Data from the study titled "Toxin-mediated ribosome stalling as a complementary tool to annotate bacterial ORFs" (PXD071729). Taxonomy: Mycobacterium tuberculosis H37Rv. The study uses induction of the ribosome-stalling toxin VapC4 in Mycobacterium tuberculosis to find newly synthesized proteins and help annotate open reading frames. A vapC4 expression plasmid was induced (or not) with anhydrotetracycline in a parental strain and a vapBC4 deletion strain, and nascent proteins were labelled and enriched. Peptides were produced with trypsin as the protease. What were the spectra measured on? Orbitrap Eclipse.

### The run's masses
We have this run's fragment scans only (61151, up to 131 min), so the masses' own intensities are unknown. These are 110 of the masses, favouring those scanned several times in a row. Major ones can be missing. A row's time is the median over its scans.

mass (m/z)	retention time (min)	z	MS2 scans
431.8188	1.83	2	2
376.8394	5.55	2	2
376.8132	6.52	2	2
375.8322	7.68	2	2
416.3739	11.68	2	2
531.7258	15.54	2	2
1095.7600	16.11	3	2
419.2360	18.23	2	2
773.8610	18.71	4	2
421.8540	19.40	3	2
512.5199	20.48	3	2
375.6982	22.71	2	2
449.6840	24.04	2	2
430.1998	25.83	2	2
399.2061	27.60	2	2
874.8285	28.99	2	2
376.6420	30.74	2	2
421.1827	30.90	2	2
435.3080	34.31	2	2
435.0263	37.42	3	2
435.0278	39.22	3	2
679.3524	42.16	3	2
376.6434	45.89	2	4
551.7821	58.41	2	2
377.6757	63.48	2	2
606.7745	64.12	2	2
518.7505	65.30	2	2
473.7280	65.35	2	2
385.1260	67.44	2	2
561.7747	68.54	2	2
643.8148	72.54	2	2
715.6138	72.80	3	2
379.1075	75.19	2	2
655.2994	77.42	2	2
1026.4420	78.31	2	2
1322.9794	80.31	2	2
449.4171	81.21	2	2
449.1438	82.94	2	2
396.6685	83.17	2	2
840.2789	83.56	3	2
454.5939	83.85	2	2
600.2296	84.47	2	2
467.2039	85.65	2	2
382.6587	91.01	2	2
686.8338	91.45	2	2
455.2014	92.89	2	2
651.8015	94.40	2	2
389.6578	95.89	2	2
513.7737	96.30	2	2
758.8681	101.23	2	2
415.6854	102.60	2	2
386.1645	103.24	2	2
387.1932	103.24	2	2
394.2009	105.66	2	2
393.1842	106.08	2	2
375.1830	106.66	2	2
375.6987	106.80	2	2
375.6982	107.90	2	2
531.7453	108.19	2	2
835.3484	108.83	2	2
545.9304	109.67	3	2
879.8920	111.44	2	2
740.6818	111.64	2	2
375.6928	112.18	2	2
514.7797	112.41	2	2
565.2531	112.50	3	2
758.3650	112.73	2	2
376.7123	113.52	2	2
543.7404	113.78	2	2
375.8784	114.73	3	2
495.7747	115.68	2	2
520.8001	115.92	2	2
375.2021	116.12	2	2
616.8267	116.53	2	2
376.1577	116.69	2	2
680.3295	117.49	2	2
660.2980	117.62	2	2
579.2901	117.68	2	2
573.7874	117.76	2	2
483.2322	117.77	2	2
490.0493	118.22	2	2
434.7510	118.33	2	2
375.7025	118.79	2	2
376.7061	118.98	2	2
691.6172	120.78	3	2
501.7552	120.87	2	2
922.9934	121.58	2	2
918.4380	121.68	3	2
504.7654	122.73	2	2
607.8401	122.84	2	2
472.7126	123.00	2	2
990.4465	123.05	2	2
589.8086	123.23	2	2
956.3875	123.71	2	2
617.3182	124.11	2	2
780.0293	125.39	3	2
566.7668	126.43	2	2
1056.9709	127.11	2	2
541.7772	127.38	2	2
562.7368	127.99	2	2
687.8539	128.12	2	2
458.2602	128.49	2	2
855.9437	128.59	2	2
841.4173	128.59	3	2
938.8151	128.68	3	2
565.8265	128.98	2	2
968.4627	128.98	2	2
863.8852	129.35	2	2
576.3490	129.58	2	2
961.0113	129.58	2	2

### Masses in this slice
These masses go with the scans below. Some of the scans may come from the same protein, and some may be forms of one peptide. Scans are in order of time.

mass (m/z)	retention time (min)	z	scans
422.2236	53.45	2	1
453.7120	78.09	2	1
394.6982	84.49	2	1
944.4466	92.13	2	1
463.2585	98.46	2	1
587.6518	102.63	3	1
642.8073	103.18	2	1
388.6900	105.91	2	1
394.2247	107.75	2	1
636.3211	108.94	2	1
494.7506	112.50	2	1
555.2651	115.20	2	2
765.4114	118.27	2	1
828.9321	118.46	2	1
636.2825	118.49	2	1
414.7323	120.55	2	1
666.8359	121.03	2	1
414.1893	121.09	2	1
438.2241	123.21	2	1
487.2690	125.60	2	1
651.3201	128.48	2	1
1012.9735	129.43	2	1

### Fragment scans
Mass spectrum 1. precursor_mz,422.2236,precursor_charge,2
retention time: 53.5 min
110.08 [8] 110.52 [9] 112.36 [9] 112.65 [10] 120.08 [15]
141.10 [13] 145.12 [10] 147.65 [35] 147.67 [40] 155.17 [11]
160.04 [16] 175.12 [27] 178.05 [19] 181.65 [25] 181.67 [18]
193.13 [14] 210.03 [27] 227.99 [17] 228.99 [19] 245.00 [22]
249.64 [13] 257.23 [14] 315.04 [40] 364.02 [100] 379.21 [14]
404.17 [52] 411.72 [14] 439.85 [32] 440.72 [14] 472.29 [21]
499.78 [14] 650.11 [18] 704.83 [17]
Assignment: no reliable match

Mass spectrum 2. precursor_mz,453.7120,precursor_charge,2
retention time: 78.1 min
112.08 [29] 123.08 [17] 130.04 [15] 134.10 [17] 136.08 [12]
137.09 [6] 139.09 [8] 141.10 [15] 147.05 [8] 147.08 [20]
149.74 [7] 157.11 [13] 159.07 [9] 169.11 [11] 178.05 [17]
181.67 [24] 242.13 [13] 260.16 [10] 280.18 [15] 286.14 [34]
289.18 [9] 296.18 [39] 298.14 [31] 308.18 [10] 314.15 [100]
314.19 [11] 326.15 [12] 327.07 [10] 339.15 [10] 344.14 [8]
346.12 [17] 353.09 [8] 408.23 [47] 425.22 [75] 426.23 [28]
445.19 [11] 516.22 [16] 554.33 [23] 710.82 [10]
Assignment: VC[Carbamidomethyl]GQAMIGA (0.90)
Identified fragments:
147.08 → y2
260.16 → y3
445.19 → b4
516.22 → b5

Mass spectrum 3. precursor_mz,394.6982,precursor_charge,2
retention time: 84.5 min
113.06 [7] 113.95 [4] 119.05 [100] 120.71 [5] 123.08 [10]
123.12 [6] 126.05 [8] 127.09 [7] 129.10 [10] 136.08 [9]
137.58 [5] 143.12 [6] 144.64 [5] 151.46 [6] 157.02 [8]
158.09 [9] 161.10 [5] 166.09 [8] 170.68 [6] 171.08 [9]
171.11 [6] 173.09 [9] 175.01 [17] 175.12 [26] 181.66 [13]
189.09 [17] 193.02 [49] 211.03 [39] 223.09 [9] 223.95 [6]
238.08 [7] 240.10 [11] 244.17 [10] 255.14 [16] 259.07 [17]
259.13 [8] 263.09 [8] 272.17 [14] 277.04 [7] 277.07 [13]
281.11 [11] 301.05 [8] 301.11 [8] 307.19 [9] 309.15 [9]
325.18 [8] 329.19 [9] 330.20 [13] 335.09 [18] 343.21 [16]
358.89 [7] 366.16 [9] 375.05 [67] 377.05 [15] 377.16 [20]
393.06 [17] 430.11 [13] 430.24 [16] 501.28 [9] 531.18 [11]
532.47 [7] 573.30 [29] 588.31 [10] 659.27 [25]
Assignment: EASAGTPR (0.85)
Identified fragments:
158.09 → y1-NH3
173.09 → a2
175.12 → y1
255.14 → y2-NH3
272.17 → y2
430.24 → y4
501.28 → y5
588.31 → y6

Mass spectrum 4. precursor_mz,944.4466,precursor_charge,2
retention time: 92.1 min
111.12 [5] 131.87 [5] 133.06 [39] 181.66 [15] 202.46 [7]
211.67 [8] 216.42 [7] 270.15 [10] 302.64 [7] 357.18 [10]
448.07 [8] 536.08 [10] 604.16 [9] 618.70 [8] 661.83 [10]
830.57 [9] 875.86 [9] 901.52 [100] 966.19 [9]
Assignment: unknown

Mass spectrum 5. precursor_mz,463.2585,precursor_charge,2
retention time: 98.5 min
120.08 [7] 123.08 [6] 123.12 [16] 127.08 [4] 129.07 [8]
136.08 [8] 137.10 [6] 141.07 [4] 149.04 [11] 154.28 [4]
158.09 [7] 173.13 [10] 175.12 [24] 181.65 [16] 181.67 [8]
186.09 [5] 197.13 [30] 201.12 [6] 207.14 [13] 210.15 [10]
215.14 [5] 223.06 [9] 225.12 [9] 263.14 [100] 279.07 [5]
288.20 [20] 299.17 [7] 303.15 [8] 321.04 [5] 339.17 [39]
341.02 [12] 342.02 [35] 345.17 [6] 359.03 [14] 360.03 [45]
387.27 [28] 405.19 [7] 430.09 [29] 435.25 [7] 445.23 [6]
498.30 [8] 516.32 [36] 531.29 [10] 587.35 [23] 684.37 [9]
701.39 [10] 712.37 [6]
Assignment: [Gln->pyro-Glu]-QINAEVLR (0.99)
Identified fragments:
158.09 → y1-NH3
175.12 → y1
197.13 → a2
225.12 → b2
288.20 → y2
299.17 → int INA
339.17 → b3
387.27 → y3
498.30 → y4-H2O
516.32 → y4
587.35 → y5
684.37 → y6-NH3
701.39 → y6

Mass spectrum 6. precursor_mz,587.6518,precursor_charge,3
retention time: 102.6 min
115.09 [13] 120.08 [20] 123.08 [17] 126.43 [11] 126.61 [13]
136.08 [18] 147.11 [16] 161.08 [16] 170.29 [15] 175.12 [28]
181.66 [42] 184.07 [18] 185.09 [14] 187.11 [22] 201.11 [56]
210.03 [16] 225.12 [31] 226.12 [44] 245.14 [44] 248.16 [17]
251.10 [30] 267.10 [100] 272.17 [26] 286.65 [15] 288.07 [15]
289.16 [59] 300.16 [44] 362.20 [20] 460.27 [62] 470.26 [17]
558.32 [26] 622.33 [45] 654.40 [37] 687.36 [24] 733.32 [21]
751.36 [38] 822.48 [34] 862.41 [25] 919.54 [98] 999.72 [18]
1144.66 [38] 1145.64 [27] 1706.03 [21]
Assignment: [Acetyl]-TVGLGM[Oxidation]PQPPAPTLAPR (0.99)
Identified fragments:
175.12 → y1
225.12 → b2-H2O
272.17 → y2
300.16 → b3
460.27 → y9^2
470.26 → b5
654.40 → y6
822.48 → y8
919.54 → y9
1144.66 → y11

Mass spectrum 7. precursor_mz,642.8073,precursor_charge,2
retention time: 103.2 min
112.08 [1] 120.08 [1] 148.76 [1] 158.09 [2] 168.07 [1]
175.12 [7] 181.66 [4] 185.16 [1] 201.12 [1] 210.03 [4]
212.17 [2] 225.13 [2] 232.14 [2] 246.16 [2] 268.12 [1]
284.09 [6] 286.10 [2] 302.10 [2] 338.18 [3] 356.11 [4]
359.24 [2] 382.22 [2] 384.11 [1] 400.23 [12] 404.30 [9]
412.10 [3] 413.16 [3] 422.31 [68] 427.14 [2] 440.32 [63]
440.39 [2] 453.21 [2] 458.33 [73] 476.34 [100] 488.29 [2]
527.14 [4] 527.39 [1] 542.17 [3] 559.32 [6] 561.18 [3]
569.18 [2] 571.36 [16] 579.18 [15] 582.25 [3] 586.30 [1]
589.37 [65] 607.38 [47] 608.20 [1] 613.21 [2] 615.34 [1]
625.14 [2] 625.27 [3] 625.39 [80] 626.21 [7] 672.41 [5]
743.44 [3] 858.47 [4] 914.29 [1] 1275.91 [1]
Assignment: [Gln->pyro-Glu]-QEDADALAEIAR (0.90)
Identified fragments:
158.09 → y1-NH3
175.12 → y1
246.16 → y2
356.11 → b3
359.24 → y3
427.14 → b4
488.29 → y4
542.17 → b5
559.32 → y5
613.21 → b6
672.41 → y6
743.44 → y7
858.47 → y8

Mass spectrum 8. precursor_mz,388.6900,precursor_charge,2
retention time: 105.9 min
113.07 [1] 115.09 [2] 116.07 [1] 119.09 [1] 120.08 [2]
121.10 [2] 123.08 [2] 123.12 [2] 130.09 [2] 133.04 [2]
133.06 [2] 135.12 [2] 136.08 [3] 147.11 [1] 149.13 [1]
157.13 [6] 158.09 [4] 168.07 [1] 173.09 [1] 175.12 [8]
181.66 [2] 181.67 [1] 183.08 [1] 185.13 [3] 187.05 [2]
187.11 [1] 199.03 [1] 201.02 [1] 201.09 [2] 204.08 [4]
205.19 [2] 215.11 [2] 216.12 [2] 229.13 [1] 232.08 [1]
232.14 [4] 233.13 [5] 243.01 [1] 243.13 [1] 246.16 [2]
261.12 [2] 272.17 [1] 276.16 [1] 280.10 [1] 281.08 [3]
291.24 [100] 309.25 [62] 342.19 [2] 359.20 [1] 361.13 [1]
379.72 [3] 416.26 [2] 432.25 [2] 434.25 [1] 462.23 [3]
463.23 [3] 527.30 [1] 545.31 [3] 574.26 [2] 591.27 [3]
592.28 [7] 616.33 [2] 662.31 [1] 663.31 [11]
Assignment: C[Carbamidomethyl]AEAVAR (0.90)
Identified fragments:
133.04 → a1
158.09 → y1-NH3
175.12 → y1
204.08 → a2
229.13 → y2-NH3
232.08 → b2
246.16 → y2
416.26 → y4
527.30 → y5-H2O
545.31 → y5

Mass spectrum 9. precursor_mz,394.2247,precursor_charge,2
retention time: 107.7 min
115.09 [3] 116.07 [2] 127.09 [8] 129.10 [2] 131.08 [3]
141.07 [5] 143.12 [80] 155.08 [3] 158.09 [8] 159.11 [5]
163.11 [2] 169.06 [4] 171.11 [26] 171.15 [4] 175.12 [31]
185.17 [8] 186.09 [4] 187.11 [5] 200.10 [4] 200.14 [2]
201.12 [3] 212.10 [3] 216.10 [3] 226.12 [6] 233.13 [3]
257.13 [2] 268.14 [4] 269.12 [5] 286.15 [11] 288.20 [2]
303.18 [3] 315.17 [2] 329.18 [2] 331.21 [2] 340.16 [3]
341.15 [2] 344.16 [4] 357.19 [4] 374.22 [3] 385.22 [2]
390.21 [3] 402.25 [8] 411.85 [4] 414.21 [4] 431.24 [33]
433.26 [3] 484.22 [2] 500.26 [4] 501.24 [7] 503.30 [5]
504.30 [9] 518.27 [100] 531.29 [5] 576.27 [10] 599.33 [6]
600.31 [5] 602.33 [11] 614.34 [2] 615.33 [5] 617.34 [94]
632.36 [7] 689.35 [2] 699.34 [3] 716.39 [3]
Assignment: AVVSGAQR (0.99)
Identified fragments:
143.12 → a2
158.09 → y1-NH3
159.11 → int VS-CO
171.11 → b2
175.12 → y1
187.11 → int VS
200.10 → int AQ
216.10 → int SGA
257.13 → int GAQ
286.15 → y2-NH3
303.18 → y2
315.17 → int VSGA
344.16 → int SGAQ
357.19 → y3-NH3
374.22 → y3
385.22 → parent-H2O^2
414.21 → y4-NH3
431.24 → y4
500.26 → y5-H2O
501.24 → y5-NH3
518.27 → y5
599.33 → y6-H2O
600.31 → y6-NH3
617.34 → y6

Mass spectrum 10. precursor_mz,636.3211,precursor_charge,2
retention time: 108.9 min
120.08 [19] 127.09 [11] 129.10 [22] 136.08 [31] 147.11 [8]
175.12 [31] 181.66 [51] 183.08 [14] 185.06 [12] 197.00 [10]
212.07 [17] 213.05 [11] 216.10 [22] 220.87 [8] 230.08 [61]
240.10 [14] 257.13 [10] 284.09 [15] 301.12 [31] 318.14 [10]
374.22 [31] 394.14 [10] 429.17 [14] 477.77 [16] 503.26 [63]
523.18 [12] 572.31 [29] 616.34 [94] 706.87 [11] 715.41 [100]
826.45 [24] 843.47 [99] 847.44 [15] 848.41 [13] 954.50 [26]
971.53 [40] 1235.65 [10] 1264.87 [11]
Assignment: DNAQQVIEQAR (0.99)
Identified fragments:
175.12 → y1
212.07 → b2-H2O
213.05 → b2-NH3
230.08 → b2
257.13 → int QQ
284.09 → b3-NH3
301.12 → b3
374.22 → y3
429.17 → b4
503.26 → y4
616.34 → y5
715.41 → y6
826.45 → y7-NH3
843.47 → y7
954.50 → y8-NH3
971.53 → y8

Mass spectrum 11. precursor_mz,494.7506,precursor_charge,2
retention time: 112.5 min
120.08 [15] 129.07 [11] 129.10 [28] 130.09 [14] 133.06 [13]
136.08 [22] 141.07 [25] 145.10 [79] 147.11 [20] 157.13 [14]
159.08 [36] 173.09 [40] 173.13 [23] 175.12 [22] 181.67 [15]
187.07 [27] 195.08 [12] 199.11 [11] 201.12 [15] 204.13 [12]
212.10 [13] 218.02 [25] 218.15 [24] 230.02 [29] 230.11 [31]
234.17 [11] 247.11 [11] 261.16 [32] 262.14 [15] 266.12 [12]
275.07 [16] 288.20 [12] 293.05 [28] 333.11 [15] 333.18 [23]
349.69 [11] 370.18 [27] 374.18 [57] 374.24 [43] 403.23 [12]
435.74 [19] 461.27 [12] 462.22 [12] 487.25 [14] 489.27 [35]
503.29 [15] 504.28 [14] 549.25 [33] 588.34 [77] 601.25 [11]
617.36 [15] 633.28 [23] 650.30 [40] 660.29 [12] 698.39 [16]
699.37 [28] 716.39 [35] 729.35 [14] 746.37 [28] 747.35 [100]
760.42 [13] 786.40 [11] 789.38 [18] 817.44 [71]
Assignment: AGLPTSAEDK (0.99)
Identified fragments:
129.07 → b2
129.10 → y1-H2O
130.09 → y1-NH3
147.11 → y1
262.14 → y2
374.18 → y7^2
462.22 → y4
549.25 → y5
601.25 → int PTSAED
650.30 → y6
729.35 → y7-H2O
747.35 → y7
Likely interfering peptide: TATQVDLGGK, charge 2, m/z 495.27; its peaks: b2 173.09, y2 204.13, y3 261.16, y4 374.24, y5 489.27, y6 588.34, y7 716.39, b8 786.40, y8 817.44

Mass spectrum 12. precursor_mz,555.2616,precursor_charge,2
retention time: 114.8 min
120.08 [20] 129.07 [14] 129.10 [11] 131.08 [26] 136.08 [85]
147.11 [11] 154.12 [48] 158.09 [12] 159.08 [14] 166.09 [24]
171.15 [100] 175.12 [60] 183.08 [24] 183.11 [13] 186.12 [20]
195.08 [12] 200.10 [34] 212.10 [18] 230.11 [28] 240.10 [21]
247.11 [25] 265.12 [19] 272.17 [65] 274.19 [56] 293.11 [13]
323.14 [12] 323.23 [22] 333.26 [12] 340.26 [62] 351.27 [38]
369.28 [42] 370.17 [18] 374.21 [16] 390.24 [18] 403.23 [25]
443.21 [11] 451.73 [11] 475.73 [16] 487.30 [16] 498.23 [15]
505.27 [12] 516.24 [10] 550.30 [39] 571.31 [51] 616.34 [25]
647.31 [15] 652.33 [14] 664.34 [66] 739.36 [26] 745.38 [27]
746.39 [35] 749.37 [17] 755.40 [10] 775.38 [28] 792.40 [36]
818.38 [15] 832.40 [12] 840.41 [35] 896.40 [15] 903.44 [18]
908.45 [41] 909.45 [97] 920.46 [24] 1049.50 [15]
Assignment: NVM[Oxidation]SELSGEK (0.90)
Identified fragments:
129.10 → y1-H2O
147.11 → y1
186.12 → a2
498.23 → y9^2
749.37 → y7
832.40 → y8-CH4SO
896.40 → y8
Likely interfering peptide: SAQTQVEQQNFEVR, charge 3, m/z 555.27; its peaks: b2 159.08, y1 175.12, y2 274.19, y3 403.23, b5 516.24, y4 550.30, y5 664.34, y6 792.40, y7 920.46, y8 1049.50

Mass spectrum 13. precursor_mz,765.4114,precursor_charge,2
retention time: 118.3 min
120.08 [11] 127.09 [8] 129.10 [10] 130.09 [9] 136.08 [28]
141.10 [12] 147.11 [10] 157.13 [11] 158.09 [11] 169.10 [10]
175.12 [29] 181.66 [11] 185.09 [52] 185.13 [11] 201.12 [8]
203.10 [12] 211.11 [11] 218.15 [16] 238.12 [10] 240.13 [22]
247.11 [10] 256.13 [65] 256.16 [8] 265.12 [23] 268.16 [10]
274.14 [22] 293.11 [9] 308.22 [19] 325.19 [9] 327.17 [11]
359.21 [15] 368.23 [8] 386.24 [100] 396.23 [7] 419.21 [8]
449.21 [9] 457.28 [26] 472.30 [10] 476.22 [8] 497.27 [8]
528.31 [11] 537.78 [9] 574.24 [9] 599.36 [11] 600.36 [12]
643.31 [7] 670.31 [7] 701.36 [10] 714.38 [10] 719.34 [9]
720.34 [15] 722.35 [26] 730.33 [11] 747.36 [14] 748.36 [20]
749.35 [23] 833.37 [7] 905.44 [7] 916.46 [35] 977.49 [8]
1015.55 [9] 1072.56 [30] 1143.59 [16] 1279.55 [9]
Assignment: TTALAGVTTDAAAPAAK (0.99)
Identified fragments:
129.10 → y1-H2O
130.09 → y1-NH3
141.10 → int AP-CO
147.11 → y1
157.13 → int AL-CO
169.10 → int AP
185.09 → b2-H2O
185.13 → int AL
201.12 → y2-NH3
203.10 → b2
218.15 → y2
240.13 → int AAP
256.13 → b3-H2O
274.14 → b3
368.23 → y4-H2O
386.24 → y4
457.28 → y5
497.27 → b6-H2O
528.31 → y6
599.36 → y7
714.38 → y8
916.46 → y10
1015.55 → y11
1072.56 → y12
1143.59 → y13

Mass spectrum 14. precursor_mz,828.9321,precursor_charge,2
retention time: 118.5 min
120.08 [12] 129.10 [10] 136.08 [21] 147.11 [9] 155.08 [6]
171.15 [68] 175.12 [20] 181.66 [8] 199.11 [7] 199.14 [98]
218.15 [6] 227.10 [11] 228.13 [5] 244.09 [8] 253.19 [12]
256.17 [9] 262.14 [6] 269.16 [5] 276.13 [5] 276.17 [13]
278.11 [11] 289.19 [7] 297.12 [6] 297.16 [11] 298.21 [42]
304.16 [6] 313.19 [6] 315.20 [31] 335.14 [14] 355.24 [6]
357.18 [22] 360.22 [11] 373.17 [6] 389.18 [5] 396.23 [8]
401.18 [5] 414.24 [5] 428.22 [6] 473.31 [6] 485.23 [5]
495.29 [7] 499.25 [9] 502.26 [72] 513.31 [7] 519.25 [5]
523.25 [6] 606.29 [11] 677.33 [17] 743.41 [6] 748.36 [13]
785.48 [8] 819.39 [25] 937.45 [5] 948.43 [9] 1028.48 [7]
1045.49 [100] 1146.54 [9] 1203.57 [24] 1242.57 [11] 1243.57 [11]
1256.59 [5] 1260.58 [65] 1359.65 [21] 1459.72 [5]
Assignment: VVVVGGTPEAAASTNER (0.99)
Identified fragments:
171.15 → a2
175.12 → y1
199.11 → int TP
199.14 → b2
227.10 → int PE
244.09 → int NE
256.17 → int VVG
298.21 → b3
304.16 → y2
313.19 → int VVGG
355.24 → int VVVG
401.18 → y3-NH3
519.25 → y4
523.25 → y10^2
606.29 → y5
677.33 → y6
748.36 → y7
819.39 → y8
948.43 → y9
1028.48 → y10-NH3
1045.49 → y10
1146.54 → y11
1203.57 → y12
1242.57 → y13-H2O
1243.57 → y13-NH3
1260.58 → y13
1359.65 → y14

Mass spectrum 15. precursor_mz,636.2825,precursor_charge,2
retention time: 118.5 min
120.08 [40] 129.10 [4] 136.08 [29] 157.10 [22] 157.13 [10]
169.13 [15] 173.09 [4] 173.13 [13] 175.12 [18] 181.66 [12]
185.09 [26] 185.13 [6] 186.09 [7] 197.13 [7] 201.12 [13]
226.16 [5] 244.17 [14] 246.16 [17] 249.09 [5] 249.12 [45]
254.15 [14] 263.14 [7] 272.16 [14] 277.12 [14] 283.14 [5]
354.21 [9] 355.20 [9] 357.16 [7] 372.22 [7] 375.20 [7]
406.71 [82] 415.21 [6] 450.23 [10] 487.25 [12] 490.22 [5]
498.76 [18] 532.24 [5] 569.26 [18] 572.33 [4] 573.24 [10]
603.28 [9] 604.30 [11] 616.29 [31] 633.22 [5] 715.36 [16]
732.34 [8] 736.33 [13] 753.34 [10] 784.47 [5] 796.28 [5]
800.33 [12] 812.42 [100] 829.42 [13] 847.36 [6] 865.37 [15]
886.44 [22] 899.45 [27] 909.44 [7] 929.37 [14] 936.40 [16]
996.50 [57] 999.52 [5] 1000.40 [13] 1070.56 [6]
Assignment: ASLAEYM[Oxidation]DAER (0.90)
Identified fragments:
136.08 → Imm-Y
175.12 → y1
244.17 → a3
254.15 → b3-H2O
272.16 → b3
375.20 → y3
490.22 → y4
736.33 → y6-CH4SO
800.33 → y6
865.37 → y7-CH4SO
929.37 → y7
936.40 → y8-CH4SO
1000.40 → y8
Likely interfering peptide: FEPSPVEDQPK, charge 2, m/z 636.81; its peaks: b2 277.12, y3 372.22, y4 487.25, y5 616.29, y6 715.36, y7 812.42, y8 899.45, y9 996.50

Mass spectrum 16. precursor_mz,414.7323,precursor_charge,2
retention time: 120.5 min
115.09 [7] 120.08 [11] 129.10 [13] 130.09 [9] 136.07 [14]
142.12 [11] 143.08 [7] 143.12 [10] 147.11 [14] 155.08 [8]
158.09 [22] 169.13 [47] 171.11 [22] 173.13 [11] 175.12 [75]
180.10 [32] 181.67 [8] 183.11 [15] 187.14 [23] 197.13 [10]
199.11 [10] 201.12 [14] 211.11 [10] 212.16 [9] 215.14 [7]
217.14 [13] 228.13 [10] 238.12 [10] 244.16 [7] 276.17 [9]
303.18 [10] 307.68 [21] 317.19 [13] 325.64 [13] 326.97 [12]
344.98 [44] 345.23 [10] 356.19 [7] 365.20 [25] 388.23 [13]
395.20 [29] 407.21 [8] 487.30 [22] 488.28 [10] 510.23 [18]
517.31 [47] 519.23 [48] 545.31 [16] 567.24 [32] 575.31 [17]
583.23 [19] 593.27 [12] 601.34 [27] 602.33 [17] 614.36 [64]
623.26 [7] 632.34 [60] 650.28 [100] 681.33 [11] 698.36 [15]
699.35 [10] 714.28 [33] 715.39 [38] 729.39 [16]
Assignment: VPGSVVDR (0.99)
Identified fragments:
158.09 → y1-NH3
169.13 → a2
175.12 → y1
197.13 → b2
356.19 → y7-H2O^2
365.20 → y7^2
488.28 → y4
575.31 → y5
632.34 → y6
729.39 → y7

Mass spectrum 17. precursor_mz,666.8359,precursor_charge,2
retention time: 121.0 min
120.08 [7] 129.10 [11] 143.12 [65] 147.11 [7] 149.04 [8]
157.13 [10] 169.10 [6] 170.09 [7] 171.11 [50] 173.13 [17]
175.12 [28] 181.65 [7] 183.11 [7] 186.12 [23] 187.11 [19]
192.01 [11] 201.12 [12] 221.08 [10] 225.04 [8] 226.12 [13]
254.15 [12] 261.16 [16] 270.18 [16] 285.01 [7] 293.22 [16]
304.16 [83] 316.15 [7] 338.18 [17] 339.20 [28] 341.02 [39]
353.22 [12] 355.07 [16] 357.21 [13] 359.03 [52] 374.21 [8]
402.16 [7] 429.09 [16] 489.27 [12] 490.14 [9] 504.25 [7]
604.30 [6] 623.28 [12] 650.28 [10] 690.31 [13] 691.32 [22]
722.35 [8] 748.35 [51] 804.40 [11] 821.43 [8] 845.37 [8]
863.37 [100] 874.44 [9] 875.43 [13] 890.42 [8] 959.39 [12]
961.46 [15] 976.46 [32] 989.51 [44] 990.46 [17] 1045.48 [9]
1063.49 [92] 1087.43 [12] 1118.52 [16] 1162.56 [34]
Assignment: AVVSIDGSDDLNK (0.99)
Identified fragments:
129.10 → y1-H2O
143.12 → a2
147.11 → y1
169.10 → int VS-H2O
171.11 → b2
173.13 → int SI-CO
183.11 → int SI-H2O
187.11 → int VS
201.12 → int SI
261.16 → y2
270.18 → b3
316.15 → int SID
339.20 → b4-H2O
357.21 → b4
489.27 → y4
604.30 → y5
748.35 → y7
845.37 → y8-H2O
863.37 → y8
976.46 → y9
1045.48 → y10-H2O
1063.49 → y10
1162.56 → y11

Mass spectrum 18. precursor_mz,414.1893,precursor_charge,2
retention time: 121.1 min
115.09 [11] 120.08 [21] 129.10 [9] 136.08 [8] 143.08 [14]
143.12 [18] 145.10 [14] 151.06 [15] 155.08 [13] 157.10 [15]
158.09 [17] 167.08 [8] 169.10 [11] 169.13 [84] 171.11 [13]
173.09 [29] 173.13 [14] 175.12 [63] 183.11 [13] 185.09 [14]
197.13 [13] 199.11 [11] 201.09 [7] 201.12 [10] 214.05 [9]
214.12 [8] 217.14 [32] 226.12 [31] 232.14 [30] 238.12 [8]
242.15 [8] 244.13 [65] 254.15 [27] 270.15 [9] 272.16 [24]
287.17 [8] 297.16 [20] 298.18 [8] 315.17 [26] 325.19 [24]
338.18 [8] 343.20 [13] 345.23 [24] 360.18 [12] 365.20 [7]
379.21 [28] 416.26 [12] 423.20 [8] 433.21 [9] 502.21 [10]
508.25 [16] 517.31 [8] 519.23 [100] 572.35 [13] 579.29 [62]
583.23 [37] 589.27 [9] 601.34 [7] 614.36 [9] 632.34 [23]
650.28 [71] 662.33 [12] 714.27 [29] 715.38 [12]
Assignment: TM[Oxidation]AEGFR (0.98)
Identified fragments:
120.08 → Imm-F
158.09 → y1-NH3
175.12 → y1
185.09 → b2-CH4SO
379.21 → y3
508.25 → y4
579.29 → y5
662.33 → y6-CH4SO

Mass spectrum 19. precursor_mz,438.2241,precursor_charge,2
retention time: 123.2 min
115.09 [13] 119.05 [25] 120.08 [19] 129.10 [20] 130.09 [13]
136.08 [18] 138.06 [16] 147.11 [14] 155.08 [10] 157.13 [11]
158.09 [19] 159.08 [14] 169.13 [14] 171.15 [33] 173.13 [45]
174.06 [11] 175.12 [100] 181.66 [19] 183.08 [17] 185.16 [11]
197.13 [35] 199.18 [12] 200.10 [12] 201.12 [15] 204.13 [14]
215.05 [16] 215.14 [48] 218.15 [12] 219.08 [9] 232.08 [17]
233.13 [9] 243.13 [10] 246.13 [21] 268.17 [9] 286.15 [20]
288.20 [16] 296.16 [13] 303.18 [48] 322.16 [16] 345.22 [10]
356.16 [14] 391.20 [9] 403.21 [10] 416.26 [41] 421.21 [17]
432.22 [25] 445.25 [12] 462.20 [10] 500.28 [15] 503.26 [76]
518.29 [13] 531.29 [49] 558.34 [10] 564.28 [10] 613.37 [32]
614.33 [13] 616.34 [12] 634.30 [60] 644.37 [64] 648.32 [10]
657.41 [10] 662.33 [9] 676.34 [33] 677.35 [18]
Assignment: AC[Carbamidomethyl]LDIQR (0.99)
Identified fragments:
158.09 → y1-NH3
175.12 → y1
232.08 → b2
286.15 → y2-NH3
303.18 → y2
416.26 → y3
531.29 → y4
644.37 → y5

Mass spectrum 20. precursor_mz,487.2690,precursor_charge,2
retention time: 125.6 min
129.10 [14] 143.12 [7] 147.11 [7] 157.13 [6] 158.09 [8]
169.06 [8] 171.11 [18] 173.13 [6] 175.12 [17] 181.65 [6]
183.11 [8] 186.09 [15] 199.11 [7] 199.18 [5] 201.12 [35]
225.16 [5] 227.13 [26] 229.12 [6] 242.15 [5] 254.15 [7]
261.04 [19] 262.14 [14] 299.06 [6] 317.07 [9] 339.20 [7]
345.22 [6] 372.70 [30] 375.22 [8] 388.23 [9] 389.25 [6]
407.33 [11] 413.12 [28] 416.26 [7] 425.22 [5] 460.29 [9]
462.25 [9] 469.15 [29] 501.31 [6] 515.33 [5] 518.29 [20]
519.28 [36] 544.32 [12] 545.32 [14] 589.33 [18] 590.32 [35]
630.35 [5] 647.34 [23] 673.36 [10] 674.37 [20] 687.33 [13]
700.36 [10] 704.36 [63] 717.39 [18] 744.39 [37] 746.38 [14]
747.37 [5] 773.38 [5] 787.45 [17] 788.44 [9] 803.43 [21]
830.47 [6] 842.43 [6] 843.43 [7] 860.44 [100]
Assignment: IGVNAGSLDK (0.99)
Identified fragments:
129.10 → y1-H2O
143.12 → a2
147.11 → y1
171.11 → b2
262.14 → y2
375.22 → y3
462.25 → y4
519.28 → y5
590.32 → y6
687.33 → y7-NH3
704.36 → y7
803.43 → y8
842.43 → y9-H2O
843.43 → y9-NH3
860.44 → y9
Likely interfering peptide: ANLEQAGLR, charge 2, m/z 486.27; its peaks: y1 175.12, b2 186.09, y3 345.22, y4 416.26, y5 544.32, y6 673.36

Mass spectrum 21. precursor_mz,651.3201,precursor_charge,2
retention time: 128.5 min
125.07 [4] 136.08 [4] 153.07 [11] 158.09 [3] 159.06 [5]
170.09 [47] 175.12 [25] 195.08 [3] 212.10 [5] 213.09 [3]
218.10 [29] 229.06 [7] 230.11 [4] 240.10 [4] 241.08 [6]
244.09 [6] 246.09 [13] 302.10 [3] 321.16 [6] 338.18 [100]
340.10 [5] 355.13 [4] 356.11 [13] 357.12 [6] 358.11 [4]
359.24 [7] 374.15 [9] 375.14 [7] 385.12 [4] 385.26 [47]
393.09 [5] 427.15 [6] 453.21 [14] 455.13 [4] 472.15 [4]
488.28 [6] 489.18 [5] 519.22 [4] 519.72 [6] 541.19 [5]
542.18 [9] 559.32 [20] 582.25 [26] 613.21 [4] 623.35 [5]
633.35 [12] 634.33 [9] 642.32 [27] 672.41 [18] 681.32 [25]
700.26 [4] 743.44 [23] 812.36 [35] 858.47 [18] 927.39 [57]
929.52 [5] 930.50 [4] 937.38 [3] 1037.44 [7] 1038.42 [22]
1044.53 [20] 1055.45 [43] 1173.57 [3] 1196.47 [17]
Relative to scan 7, the neutral mass is about 17.03 Da heavier. Shared peaks include scan 7's y1, y3, y4, y5, y6, y7 and y8.
Assignment: QEDADALAEIAR (0.99)
Identified fragments:
158.09 → y1-NH3
175.12 → y1
230.11 → a2
240.10 → b2-H2O
241.08 → b2-NH3
302.10 → int DAD
355.13 → b3-H2O
356.11 → b3-NH3
359.24 → y3
427.15 → b4-NH3
488.28 → y4
541.19 → b5-H2O
542.18 → b5-NH3
559.32 → y5
613.21 → b6-NH3
642.32 → parent-H2O^2
672.41 → y6
743.44 → y7
858.47 → y8
1044.53 → y10
1173.57 → y11
Likely interfering peptide: NMQDMVEDYR, charge 2, m/z 650.77; its peaks: b2 246.09, y2 338.18, b3 374.15, y3 453.21, b4 489.18, y4 582.25, y5 681.32, y6 812.36, y7 927.39, y8 1055.45

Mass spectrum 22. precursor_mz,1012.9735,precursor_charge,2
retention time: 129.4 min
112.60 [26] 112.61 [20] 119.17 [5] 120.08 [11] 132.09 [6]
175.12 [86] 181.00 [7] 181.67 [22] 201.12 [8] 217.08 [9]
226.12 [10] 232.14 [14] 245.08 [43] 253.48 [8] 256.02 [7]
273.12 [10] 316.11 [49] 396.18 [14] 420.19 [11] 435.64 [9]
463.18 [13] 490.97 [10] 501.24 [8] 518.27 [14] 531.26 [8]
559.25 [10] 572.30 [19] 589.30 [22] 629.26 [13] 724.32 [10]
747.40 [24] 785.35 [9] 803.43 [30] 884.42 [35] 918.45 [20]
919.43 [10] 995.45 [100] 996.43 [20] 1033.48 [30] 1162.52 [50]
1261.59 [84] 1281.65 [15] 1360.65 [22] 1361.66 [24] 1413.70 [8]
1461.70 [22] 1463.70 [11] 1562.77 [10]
Assignment: DEAFTTVVEDDTLANATGR (0.99)
Identified fragments:
120.08 → Imm-F
175.12 → y1
201.12 → int TV
217.08 → a2
232.14 → y2
245.08 → b2
316.11 → b3
463.18 → b4
501.24 → y5-NH3
518.27 → y5
589.30 → y6
803.43 → y8
918.45 → y9
1033.48 → y10
1162.52 → y11
1261.59 → y12
1360.65 → y13
1361.66 → y13 isotope
1461.70 → y14
1562.77 → y15

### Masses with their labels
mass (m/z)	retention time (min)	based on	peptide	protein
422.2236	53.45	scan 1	not assigned	-
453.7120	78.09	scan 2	VC[Carbamidomethyl]GQAMIGA	fabG4
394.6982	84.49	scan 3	EASAGTPR	fadD30
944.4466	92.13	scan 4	not assigned	-
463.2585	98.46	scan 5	[Gln->pyro-Glu]-QINAEVLR	Rv2952
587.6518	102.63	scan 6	[Acetyl]-TVGLGM[Oxidation]PQPPAPTLAPR	ispG
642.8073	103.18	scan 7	[Gln->pyro-Glu]-QEDADALAEIAR	ispG
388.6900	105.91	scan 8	C[Carbamidomethyl]AEAVAR	Hydroxylase (O05773)
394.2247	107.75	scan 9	AVVSGAQR	hupB
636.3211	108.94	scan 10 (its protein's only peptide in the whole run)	DNAQQVIEQAR	Rv2026c (rests on one peptide)
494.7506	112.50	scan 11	AGLPTSAEDK	ribH
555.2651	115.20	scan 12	NVM[Oxidation]SELSGEK	nusA
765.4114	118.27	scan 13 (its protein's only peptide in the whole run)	TTALAGVTTDAAAPAAK	PPE37 (rests on one peptide)
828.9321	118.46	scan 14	VVVVGGTPEAAASTNER	fabG4
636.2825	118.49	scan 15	ASLAEYM[Oxidation]DAER	pepN
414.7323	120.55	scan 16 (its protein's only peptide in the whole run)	VPGSVVDR	Rv2900c (rests on one peptide)
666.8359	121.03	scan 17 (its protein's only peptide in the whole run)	AVVSIDGSDDLNK	Conserved protein similar to jag protein (O53598) (rests on one peptide)
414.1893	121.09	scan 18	TM[Oxidation]AEGFR	Oxidoreductase (A0A655I1I2)
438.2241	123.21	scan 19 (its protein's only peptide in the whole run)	AC[Carbamidomethyl]LDIQR	Conserved protein (P95148) (rests on one peptide)
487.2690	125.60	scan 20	IGVNAGSLDK	ispG
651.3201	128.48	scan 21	QEDADALAEIAR	ispG
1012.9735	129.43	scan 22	DEAFTTVVEDDTLANATGR	pepN

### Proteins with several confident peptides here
- Scans 2 and 14: 2 peptides of 3-oxoacyl-[acyl-carrier-protein] reductase [NADH] (fabG4, I6Y778). These scans cover residues 119-135 and 446-454 of its 454 residues.
- Scans 6, 7, 20 and 21: 3 peptides of 4-hydroxy-3-methylbut-2-en-1-yl diphosphate synthase (flavodoxin) (ispG, P9WKG3). These scans cover residues 2-18, 75-86 and 144-153 of its 387 residues.
- Scans 15 and 22: 2 peptides of Aminopeptidase N (pepN, L7N655). These scans cover residues 219-229 and 747-765 of its 861 residues.